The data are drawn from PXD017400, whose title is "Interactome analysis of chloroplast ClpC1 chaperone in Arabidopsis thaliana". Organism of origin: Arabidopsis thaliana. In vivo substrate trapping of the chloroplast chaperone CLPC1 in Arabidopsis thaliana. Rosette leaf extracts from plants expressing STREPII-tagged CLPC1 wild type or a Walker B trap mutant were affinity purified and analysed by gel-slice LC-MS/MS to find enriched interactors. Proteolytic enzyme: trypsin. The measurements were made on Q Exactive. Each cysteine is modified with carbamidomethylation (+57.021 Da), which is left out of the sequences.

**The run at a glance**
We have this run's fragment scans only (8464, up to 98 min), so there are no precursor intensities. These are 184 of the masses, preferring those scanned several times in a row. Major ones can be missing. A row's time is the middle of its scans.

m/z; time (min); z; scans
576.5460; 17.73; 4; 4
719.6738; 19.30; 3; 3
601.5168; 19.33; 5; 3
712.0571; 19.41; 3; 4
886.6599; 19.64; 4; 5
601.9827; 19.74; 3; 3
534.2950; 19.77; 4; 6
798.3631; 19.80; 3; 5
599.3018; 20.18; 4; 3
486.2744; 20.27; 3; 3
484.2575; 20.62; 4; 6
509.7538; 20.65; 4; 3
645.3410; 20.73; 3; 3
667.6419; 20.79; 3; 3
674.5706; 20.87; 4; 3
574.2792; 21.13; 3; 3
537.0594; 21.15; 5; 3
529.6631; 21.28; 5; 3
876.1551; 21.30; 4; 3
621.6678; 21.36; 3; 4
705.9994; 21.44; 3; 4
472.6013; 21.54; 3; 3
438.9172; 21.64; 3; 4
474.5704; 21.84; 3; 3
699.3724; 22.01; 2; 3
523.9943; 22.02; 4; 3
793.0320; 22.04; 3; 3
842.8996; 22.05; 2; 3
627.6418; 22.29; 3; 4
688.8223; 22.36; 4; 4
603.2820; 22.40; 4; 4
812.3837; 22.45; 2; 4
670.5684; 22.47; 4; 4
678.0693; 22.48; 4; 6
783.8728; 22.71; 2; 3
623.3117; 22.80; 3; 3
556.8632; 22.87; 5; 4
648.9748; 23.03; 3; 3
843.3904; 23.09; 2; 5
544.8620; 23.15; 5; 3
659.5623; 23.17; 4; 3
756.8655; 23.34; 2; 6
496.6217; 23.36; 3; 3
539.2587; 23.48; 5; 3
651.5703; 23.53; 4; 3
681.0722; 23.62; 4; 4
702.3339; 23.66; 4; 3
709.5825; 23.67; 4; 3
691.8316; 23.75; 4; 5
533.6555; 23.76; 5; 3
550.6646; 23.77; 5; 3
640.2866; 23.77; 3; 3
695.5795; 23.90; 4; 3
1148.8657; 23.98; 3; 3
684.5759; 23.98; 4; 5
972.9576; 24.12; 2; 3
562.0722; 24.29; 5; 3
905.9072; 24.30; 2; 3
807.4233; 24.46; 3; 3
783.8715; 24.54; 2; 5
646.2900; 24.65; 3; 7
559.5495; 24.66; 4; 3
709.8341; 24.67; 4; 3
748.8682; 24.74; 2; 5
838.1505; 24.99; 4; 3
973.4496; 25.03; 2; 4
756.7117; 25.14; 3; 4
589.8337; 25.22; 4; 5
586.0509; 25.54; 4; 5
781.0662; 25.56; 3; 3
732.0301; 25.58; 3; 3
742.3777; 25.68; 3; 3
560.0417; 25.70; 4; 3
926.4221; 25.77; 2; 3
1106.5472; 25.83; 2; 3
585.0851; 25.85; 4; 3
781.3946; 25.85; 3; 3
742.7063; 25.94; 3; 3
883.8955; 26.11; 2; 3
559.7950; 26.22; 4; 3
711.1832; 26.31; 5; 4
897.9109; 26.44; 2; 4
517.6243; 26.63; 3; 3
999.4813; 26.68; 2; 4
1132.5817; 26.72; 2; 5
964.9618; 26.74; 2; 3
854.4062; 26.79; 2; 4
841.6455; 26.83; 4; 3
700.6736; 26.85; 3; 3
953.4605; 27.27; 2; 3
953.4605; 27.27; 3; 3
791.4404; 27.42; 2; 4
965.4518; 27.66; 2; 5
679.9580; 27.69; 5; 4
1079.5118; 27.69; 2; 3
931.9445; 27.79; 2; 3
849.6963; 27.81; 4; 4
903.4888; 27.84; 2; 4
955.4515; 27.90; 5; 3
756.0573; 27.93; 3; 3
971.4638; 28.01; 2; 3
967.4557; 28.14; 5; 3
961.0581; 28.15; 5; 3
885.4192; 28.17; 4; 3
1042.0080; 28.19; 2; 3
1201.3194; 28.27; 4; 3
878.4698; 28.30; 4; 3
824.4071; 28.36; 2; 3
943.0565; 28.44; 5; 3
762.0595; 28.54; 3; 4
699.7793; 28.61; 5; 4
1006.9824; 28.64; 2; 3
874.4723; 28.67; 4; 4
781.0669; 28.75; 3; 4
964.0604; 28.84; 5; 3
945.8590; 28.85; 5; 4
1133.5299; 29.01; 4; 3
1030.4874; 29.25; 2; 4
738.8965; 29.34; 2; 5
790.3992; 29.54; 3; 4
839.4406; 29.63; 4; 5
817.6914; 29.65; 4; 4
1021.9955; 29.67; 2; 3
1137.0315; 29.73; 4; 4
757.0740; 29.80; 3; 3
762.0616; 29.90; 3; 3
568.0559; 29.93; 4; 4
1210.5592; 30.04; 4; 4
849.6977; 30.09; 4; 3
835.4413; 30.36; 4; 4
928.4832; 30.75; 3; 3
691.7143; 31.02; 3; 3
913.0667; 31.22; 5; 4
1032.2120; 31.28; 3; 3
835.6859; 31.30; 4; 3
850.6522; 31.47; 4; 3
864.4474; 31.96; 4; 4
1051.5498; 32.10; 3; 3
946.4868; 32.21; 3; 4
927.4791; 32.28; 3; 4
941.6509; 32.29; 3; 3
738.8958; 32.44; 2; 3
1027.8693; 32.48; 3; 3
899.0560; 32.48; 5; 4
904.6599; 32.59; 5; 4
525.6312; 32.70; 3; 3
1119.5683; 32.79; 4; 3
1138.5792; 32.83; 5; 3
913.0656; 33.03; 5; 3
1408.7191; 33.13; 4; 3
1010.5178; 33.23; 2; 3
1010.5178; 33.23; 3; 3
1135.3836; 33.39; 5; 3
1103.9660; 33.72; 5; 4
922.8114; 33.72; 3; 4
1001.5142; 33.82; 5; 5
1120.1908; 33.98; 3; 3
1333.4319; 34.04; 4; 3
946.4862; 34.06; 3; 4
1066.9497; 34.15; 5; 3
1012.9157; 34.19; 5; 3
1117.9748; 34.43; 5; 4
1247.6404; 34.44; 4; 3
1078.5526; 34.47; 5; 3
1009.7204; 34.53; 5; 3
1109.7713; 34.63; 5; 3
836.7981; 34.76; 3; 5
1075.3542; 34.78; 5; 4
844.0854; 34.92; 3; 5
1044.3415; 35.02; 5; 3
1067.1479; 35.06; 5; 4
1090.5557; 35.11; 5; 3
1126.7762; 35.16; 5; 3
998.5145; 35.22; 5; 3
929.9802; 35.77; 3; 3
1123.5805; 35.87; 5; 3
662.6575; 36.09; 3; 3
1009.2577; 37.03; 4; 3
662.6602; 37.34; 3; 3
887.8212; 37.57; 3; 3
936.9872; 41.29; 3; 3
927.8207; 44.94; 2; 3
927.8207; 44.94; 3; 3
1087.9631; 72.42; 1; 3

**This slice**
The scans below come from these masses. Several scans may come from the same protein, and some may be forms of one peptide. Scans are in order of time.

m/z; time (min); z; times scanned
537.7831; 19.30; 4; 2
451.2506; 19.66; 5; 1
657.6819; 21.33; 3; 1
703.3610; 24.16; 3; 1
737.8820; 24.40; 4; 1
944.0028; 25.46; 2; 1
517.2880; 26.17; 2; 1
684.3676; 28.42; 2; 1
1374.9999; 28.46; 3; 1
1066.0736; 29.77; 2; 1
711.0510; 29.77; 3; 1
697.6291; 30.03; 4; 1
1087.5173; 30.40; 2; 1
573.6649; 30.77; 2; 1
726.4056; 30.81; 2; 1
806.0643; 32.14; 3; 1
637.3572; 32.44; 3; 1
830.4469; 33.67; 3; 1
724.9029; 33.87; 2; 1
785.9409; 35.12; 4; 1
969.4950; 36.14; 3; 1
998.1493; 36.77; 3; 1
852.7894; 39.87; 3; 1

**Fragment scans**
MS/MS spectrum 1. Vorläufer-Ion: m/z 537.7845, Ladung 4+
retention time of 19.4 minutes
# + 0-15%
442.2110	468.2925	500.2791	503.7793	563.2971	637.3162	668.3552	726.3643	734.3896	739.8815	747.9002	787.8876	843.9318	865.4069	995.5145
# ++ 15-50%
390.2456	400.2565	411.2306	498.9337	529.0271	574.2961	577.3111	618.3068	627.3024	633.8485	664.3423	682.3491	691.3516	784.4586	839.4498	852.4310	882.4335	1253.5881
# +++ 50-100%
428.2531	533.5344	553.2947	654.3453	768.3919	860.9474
Sequences that fit:
1. KGEIPELKEELNSQYKDK | 99%
Labelled peaks: 860.9474 -> y14 2+, 533.5344 -> prec-NH3 4+, 553.2947 -> y4, 428.2531 -> b4, 768.3919 -> y6, 654.3453 -> b6, 691.3516 -> y11 2+, 577.3111 -> b10 2+, 682.3491 -> b12-NH3 2+, 852.4310 -> y14-NH3 2+, 627.3024 -> y10 2+, 411.2306 -> b4-NH3, 618.3068 -> y10-H2O 2+, 574.2961 -> y14 3+, 400.2565 -> a4, 633.8485 -> b11 2+, 882.4335 -> y7, 498.9337 -> y12 3+, 1253.5881 -> y10, 664.3423 -> y5-NH3, 734.3896 -> b13 2+, 747.9002 -> y12 2+, 995.5145 -> y8, 865.4069 -> y7-NH3, 726.3643 -> PELKEE internal, 503.7793 -> b9-H2O 2+, 637.3162 -> b6-NH3

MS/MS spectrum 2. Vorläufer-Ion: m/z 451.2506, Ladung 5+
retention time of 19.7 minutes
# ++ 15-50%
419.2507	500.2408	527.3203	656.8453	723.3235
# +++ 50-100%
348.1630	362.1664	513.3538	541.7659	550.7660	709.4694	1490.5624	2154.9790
Sequences that fit:
1. DRQWHLYTVTDKPVPIKR | 90%
Labelled peaks: 541.7659 -> b8-H2O 2+, 709.4694 -> y6, 513.3538 -> y4, 550.7660 -> b8 2+, 362.1664 -> b5 2+, 500.2408 -> b7 2+, 723.3235 -> b5, 527.3203 -> y9 2+

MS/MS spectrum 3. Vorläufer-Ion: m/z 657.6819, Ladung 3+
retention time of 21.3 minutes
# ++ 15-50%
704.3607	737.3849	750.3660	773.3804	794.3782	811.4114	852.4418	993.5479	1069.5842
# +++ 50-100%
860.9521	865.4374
Sequences that fit:
1. HIVVDDDALKQQYSLAR | 90%
Labelled peaks: 865.4374 -> y7, 860.9521 -> y15 2+, 993.5479 -> y8, 737.3849 -> y6, 811.4114 -> y14 2+, 794.3782 -> b7, 852.4418 -> y15-NH3 2+, 704.3607 -> y12 2+

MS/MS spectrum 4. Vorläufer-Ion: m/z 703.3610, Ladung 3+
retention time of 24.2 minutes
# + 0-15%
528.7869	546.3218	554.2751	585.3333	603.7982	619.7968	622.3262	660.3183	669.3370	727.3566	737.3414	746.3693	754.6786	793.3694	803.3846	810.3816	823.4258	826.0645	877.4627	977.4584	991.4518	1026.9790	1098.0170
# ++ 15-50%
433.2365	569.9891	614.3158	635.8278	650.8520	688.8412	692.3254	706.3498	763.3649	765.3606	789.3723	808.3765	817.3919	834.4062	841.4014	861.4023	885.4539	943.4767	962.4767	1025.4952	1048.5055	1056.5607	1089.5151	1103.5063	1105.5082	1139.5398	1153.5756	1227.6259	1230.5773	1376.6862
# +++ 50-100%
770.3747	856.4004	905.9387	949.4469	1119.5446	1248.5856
Sequences that fit:
1. ALIVGDYKEAVDQCITANK | 99%
Labelled peaks: 905.9387 -> y16 2+, 1248.5856 -> y11, 856.4004 -> y15 2+, 949.4469 -> y8, 1119.5446 -> y10, 770.3747 -> y13 2+, 1048.5055 -> y9, 834.4062 -> y7, 962.4767 -> y17 2+, 1376.6862 -> y12, 706.3498 -> y6, 433.2365 -> y4, 688.8412 -> y12 2+, 817.3919 -> y7-NH3, 1230.5773 -> y11-H2O, 546.3218 -> y5

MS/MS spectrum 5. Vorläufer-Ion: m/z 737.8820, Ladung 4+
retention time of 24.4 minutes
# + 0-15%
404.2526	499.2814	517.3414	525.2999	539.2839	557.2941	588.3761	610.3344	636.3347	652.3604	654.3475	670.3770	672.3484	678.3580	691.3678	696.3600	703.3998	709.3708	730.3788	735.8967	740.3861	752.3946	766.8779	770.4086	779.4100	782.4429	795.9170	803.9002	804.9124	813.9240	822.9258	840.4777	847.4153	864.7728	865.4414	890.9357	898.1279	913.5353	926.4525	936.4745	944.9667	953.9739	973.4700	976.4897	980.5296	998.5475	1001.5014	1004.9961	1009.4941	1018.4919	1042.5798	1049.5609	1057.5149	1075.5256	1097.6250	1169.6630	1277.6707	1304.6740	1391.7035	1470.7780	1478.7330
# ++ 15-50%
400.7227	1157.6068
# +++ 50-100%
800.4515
Sequences that fit:
1. EKVEAIKAEVASSGASSFDELPDALKEK | 99%
Labelled peaks: 800.4515 -> y7, 1157.6068 -> y10, 890.9357 -> y17 2+, 953.9739 -> b19 2+, 913.5353 -> y8, 926.4525 -> y18 2+, 1042.5798 -> y9, 1304.6740 -> y11, 1018.4919 -> b20 2+, 1478.7330 -> y13, 813.9240 -> b17-H2O 2+, 588.3761 -> y5, 652.3604 -> b6-H2O, 703.3998 -> y6, 770.4086 -> b16-H2O 2+, 822.9258 -> b17 2+, 735.8967 -> b15 2+, 670.3770 -> b6, 404.2526 -> y3, 1391.7035 -> y12, 1470.7780 -> b15, 847.4153 -> y16 2+, 779.4100 -> b16 2+, 525.2999 -> PDALK internal, 691.3678 -> b14-H2O 2+, 944.9667 -> b19-H2O 2+, 1009.4941 -> b20-H2O 2+, 696.3600 -> y12 2+, 654.3475 -> PDALKE internal, 803.9002 -> y15 2+, 766.8779 -> y14-NH3 2+, 517.3414 -> y4, 1097.6250 -> b10, 539.2839 -> b5-H2O, 998.5475 -> b9, 864.7728 -> y25 3+, 557.2941 -> b5, 782.4429 -> y7-H2O

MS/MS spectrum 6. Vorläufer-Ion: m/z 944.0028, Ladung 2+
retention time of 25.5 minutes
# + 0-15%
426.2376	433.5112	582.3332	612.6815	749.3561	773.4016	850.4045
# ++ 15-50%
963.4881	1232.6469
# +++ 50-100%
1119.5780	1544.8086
Sequences that fit:
1. SGVVPSQIGVITPYEGQR | 90%
Labelled peaks: 1544.8086 -> y14, 1119.5780 -> y10, 963.4881 -> y8, 850.4045 -> y7, 749.3561 -> y6, 426.2376 -> PSQI internal

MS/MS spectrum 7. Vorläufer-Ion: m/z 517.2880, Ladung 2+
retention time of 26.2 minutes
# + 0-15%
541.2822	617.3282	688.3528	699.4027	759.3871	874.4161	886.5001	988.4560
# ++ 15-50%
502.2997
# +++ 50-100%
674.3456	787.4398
Sequences that fit:
1. FVIGDIVDR | 99%
Labelled peaks: 787.4398 -> y7, 674.3456 -> y6, 502.2997 -> y4, 617.3282 -> y5, 886.5001 -> y8

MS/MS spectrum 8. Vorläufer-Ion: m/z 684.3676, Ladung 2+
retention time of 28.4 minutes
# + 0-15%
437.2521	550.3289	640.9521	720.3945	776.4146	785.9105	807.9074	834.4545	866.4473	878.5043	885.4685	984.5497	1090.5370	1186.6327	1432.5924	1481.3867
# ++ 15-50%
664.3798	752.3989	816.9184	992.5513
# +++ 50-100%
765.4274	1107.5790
Sequences that fit:
1. FLDNLTNIYVR | 99%
Labelled peaks: 1107.5790 -> y9, 765.4274 -> y6, 992.5513 -> y8, 664.3798 -> y5, 1090.5370 -> y9-NH3, 878.5043 -> y7, 437.2521 -> y3, 550.3289 -> y4

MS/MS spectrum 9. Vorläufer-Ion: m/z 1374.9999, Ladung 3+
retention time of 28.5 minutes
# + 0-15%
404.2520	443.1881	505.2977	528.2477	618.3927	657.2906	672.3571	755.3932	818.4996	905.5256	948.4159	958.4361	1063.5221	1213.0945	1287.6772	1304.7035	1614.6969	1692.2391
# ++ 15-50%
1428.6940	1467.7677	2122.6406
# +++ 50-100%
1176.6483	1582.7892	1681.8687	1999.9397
Sequences that fit:
1. LVAGEQAATSEKDQPSWSNPDMVVDYQPSSSSLITIGSK | 90%
Labelled peaks: 1176.6483 -> y12, 1681.8687 -> y16, 1582.7892 -> y15, 1999.9397 -> b19, 1428.6940 -> b14, 1467.7677 -> y14, 505.2977 -> y5, 1287.6772 -> y13-NH3, 1304.7035 -> y13, 905.5256 -> y9, 404.2520 -> y4, 818.4996 -> y8, 657.2906 -> PDMVVD internal

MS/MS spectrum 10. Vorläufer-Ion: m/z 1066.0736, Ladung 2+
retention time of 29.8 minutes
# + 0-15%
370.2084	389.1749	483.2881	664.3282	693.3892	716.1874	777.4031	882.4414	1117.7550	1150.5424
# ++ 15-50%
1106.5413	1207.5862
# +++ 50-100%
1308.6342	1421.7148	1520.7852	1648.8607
Sequences that fit:
1. LANALQVLTTSNQLSSSLDR | 90%
Labelled peaks: 1421.7148 -> y13, 1648.8607 -> y15, 1308.6342 -> y12, 1520.7852 -> y14, 1207.5862 -> y11, 1106.5413 -> y10, 777.4031 -> y7, 370.2084 -> b4, 483.2881 -> b5, 693.3892 -> b7-NH3, 664.3282 -> y6

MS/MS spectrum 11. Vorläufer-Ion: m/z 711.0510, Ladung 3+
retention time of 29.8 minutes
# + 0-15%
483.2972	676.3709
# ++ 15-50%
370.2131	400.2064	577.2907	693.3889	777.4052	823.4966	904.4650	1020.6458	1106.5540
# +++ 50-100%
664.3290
Same neutral mass as scan 10, in a different charge state and at about the same time. The peaks in common include scan 10's b4, b5, y6, y7 and y10.
Sequences that fit:
1. LANALQVLTTSNQLSSSLDR | 90%
Labelled peaks: 664.3290 -> y6, 693.3889 -> b7-NH3, 1106.5540 -> y10, 823.4966 -> b8, 577.2907 -> y5, 777.4052 -> y7, 370.2131 -> b4, 483.2972 -> b5

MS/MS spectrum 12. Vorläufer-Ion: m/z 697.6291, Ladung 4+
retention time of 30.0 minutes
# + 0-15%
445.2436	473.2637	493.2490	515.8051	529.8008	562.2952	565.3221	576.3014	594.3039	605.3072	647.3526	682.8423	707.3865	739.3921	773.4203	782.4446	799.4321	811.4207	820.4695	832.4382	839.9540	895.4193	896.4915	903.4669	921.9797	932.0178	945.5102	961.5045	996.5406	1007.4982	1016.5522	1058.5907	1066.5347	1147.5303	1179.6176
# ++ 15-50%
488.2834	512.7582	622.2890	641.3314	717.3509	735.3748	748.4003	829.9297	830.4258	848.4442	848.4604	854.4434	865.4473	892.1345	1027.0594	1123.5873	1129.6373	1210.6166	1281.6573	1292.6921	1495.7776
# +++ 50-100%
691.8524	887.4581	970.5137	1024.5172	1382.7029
Sequences that fit:
1. ILENAGHLPLAYITASVHGLNDIAER | 90%
Labelled peaks: 970.5137 -> y18 2+, 1024.5172 -> y9, 887.4581 -> y8, 1382.7029 -> y13, 691.8524 -> y13 2+, 1210.6166 -> y11, 854.4434 -> y24 3+, 892.1345 -> y25 3+, 512.7582 -> y9 2+, 865.4473 -> y16 2+, 848.4604 -> b8, 830.4258 -> y7, 748.4003 -> y14 2+, 1129.6373 -> b11, 735.3748 -> b7, 1292.6921 -> b12, 1281.6573 -> y12, 1123.5873 -> y10, 641.3314 -> y12 2+, 1495.7776 -> y14, 488.2834 -> y4, 829.9297 -> y15 2+, 1027.0594 -> y19 2+, 717.3509 -> y6, 921.9797 -> y17 2+, 961.5045 -> y18-H2O 2+, 707.3865 -> a7, 445.2436 -> PLAY internal, 811.4207 -> y23 3+, 1058.5907 -> b10, 739.3921 -> y14-H2O 2+, 562.2952 -> y10 2+, 773.4203 -> y22 3+, 682.8423 -> y13-H2O 2+, 473.2637 -> b9 2+, 1007.4982 -> y9-NH3, 529.8008 -> b10 2+, 820.4695 -> a8, 945.5102 -> b9, 647.3526 -> y18 3+, 565.3221 -> b11 2+

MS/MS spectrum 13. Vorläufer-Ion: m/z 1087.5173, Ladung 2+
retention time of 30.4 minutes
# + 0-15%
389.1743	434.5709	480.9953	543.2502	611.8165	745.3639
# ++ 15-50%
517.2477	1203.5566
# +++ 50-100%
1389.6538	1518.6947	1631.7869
Sequences that fit:
1. NADIELESVTDEIIDNNGGR | 90%
Labelled peaks: 1389.6538 -> y13, 1518.6947 -> y14, 1631.7869 -> y15, 1203.5566 -> y11, 517.2477 -> y5, 745.3639 -> y7, 543.2502 -> b5

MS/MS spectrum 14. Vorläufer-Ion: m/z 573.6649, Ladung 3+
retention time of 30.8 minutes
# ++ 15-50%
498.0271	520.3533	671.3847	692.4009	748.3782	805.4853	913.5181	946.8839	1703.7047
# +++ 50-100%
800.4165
Sequences that fit:
1. IRQSSVELLGDLLFK as its M+1 isotope | 90%
Labelled peaks: 800.4165 -> b7, 692.4009 -> y6, 805.4853 -> y7, 913.5181 -> b8, 671.3847 -> b6, 520.3533 -> y4

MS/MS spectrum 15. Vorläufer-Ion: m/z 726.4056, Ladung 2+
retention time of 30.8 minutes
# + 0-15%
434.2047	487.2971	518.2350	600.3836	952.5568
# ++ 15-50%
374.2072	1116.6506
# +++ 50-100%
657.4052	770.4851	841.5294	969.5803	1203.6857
Sequences that fit:
1. TFSFQAIGLLAQR | 99%
Labelled peaks: 841.5294 -> y8, 657.4052 -> y6, 1203.6857 -> y11, 969.5803 -> y9, 770.4851 -> y7, 1116.6506 -> y10, 374.2072 -> y3, 487.2971 -> y4, 952.5568 -> y9-NH3, 434.2047 -> SFQA internal, 600.3836 -> y5

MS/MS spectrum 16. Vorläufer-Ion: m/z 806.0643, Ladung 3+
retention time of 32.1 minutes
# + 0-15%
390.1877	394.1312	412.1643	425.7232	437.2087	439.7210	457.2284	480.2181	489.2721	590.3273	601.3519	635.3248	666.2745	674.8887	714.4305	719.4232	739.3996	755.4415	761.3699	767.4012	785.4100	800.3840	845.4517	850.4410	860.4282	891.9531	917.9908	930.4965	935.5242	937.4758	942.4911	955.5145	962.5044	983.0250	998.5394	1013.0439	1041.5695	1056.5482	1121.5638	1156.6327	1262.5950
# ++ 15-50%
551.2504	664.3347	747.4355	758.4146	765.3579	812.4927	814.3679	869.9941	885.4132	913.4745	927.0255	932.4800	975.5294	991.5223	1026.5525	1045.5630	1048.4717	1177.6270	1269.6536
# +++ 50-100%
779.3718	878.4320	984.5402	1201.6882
Sequences that fit:
1. AQDRLTDLLQDVYASYPEYR | 90%
Labelled peaks: 1048.4717 -> y8, 913.4745 -> b8, 1026.5525 -> b9, 885.4132 -> y7, 814.3679 -> y6, 1269.6536 -> b11, 800.3840 -> b7, 635.3248 -> b11 2+

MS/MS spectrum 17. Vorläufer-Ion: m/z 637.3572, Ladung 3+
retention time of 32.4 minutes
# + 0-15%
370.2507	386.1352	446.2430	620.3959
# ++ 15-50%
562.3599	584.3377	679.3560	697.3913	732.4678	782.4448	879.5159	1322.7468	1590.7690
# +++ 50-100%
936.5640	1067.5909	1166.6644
Sequences that fit:
1. GAAFGLAGVVMGFGISSLKK | 90%
Labelled peaks: 936.5640 -> y9, 1067.5909 -> y10, 1166.6644 -> y11, 697.3913 -> y14 2+, 1322.7468 -> y13, 879.5159 -> y8, 732.4678 -> y7, 782.4448 -> y16 2+, 562.3599 -> y5

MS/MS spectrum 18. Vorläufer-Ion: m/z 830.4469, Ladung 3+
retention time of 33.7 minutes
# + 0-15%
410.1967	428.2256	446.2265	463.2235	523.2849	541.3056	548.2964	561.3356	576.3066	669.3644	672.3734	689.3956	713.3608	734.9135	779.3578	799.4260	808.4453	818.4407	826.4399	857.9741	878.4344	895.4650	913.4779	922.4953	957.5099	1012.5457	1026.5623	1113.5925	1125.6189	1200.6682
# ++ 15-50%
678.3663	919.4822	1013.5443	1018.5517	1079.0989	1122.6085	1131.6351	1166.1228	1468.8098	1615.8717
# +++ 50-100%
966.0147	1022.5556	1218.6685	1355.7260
Sequences that fit:
1. GTSSILSEVFLHSLVTEQSLVSR | 99%
Labelled peaks: 1022.5556 -> y18 2+, 1218.6685 -> y11, 1355.7260 -> y12, 966.0147 -> y17 2+, 919.4822 -> y8, 1018.5517 -> y9, 1468.8098 -> y13, 1615.8717 -> y14, 1131.6351 -> y10, 678.3663 -> y12 2+, 1079.0989 -> y19 2+, 1122.6085 -> y20 2+, 1166.1228 -> y21 2+, 1013.5443 -> y18-H2O 2+, 689.3956 -> y6, 808.4453 -> y14 2+, 818.4407 -> y7, 857.9741 -> y15 2+, 1200.6682 -> y11-H2O, 561.3356 -> y5, 922.4953 -> y16 2+, 734.9135 -> y13 2+, 957.5099 -> y17-NH3 2+, 669.3644 -> y12-H2O 2+, 446.2265 -> b5, 672.3734 -> y6-NH3

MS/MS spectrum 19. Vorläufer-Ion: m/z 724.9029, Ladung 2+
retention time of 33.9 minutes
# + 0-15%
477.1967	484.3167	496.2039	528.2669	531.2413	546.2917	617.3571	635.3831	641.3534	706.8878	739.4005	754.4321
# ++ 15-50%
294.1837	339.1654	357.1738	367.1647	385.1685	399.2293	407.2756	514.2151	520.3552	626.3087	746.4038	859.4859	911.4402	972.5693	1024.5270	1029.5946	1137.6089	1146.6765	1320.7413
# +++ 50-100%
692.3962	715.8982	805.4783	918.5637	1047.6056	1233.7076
Sequences that fit:
1. QSSVELLGDLLFK | 99%
Labelled peaks: 1047.6056 -> y9, 715.8982 -> prec-H2O 2+, 692.3962 -> y6, 805.4783 -> y7, 918.5637 -> y8, 1233.7076 -> y11, 294.1837 -> y2, 385.1685 -> b4-NH3, 514.2151 -> b5-NH3, 1320.7413 -> y12, 911.4402 -> b9-H2O, 1146.6765 -> y10, 1024.5270 -> b10-H2O, 1137.6089 -> b11-H2O, 520.3552 -> y4, 1029.5946 -> y9-H2O, 626.3087 -> b6-H2O, 739.4005 -> b7-H2O, 635.3831 -> y5, 617.3571 -> y11 2+, 531.2413 -> b5

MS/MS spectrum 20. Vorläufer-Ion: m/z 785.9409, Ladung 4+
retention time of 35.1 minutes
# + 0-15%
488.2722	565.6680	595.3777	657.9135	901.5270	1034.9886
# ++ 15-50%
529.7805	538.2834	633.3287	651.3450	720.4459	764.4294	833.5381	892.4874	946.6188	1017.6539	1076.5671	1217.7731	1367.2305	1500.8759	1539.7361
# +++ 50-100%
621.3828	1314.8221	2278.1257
Sequences that fit:
1. HALDTLLQTTFVNSVDAPSLALLVPIVHR | 90%
Labelled peaks: 1314.8221 -> y12, 621.3828 -> y5, 1500.8759 -> y14, 833.5381 -> y7, 651.3450 -> b6, 764.4294 -> b7, 1017.6539 -> y9, 892.4874 -> b8, 720.4459 -> y6, 946.6188 -> y8, 633.3287 -> b6-H2O, 1076.5671 -> b10-H2O, 1217.7731 -> y11, 657.9135 -> y12 2+, 595.3777 -> PSLALL internal

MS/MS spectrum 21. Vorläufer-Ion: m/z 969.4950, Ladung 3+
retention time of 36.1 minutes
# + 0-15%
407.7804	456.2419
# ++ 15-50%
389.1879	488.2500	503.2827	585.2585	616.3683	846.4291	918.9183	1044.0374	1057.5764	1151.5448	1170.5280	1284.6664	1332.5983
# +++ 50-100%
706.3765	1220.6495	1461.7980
Sequences that fit:
1. GIDDGKDLPEEYLGALYDQVVINEIK | 90%
Labelled peaks: 1220.6495 -> y10, 1461.7980 -> y13, 1057.5764 -> y9, 1332.5983 -> b12, 616.3683 -> y5, 503.2827 -> y4, 456.2419 -> VINE internal

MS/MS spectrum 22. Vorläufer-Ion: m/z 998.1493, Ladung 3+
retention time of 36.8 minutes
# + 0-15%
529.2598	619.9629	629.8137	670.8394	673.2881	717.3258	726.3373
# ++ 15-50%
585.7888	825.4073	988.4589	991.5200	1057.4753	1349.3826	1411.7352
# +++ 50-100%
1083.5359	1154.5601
Sequences that fit:
1. TPEQQAAVYSLSTMMSLAPEDTFTVFK | 60%
2. something else | 40%
Labelled peaks: 1083.5359 -> y9, 1154.5601 -> y10, 1057.4753 -> b10-H2O, 825.4073 -> b8, 988.4589 -> b9, 726.3373 -> b7

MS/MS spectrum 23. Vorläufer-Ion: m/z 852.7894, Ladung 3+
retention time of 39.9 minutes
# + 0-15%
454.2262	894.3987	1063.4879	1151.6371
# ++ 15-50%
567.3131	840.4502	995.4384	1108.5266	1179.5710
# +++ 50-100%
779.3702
Sequences that fit:
1. NPEISSLVPTLLLALTDPNEYTR | 90%
Labelled peaks: 779.3702 -> y6, 995.4384 -> y8, 840.4502 -> b8, 1108.5266 -> y9, 1179.5710 -> y10, 894.3987 -> y7, 1151.6371 -> b11, 454.2262 -> b4

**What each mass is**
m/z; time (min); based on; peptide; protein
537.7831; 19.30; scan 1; KGEIPELKEELNSQYKDK; BETAB-AD (or a close relative)
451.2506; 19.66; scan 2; DRQWHLYTVTDKPVPIKR; ACC1
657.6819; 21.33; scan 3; HIVVDDDALKQQYSLAR; GLT1
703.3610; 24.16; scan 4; ALIVGDYKEAVDQCITANK; SEC31B
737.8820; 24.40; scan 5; EKVEAIKAEVASSGASSFDELPDALKEK; CAC3
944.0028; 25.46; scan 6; SGVVPSQIGVITPYEGQR; UPF1
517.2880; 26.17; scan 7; FVIGDIVDR; EX1
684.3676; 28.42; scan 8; FLDNLTNIYVR; At4g10320
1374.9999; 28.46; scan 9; LVAGEQAATSEKDQPSWSNPDMVVDYQPSSSSLITIGSK; hypothetical protein (A0A384KBC8)
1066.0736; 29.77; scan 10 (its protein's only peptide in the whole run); LANALQVLTTSNQLSSSLDR; Exportin-4 (A0A1I9LPW2) (rests on one peptide)
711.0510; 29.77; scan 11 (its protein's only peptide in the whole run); LANALQVLTTSNQLSSSLDR; Exportin-4 (A0A1I9LPW2) (rests on one peptide)
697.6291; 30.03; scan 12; ILENAGHLPLAYITASVHGLNDIAER; At1g62020
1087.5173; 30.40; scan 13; NADIELESVTDEIIDNNGGR; EX1
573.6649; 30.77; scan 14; IRQSSVELLGDLLFK as its M+1 isotope; ILA
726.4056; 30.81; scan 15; TFSFQAIGLLAQR; ARM repeat superfamily protein (F4IVJ8)
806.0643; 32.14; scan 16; AQDRLTDLLQDVYASYPEYR; GWD1
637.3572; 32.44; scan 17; GAAFGLAGVVMGFGISSLKK; ILA
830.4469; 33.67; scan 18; GTSSILSEVFLHSLVTEQSLVSR; SEC31B
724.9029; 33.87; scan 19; QSSVELLGDLLFK; ILA
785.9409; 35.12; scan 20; HALDTLLQTTFVNSVDAPSLALLVPIVHR; ILA
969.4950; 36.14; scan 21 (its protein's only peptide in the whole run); GIDDGKDLPEEYLGALYDQVVINEIK; BIG1 (rests on one peptide)
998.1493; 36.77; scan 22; TPEQQAAVYSLSTMMSLAPEDTFTVFK (uncertain); ILA, if the peptide is right
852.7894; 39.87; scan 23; NPEISSLVPTLLLALTDPNEYTR; ILA

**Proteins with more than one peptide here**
- Scans 4 and 18: 2 peptides of Protein transport protein SEC31 homolog B (SEC31B, Q8L611). These scans cover residues 385-407 and 571-589 of its 1104 residues.
- Scans 7 and 13: 2 peptides of Protein EXECUTER 1, chloroplastic (EX1, Q93YW0). These scans cover residues 388-407 and 413-421 of its 684 residues.
- Scans 14, 17, 19, 20 and 23: 5 peptides of Protein ILITYHIA (ILA, F4I893). These scans cover residues 1419-1438, 1600-1651 and 1859-1873 of its 2696 residues. Scan 22 may belong here too.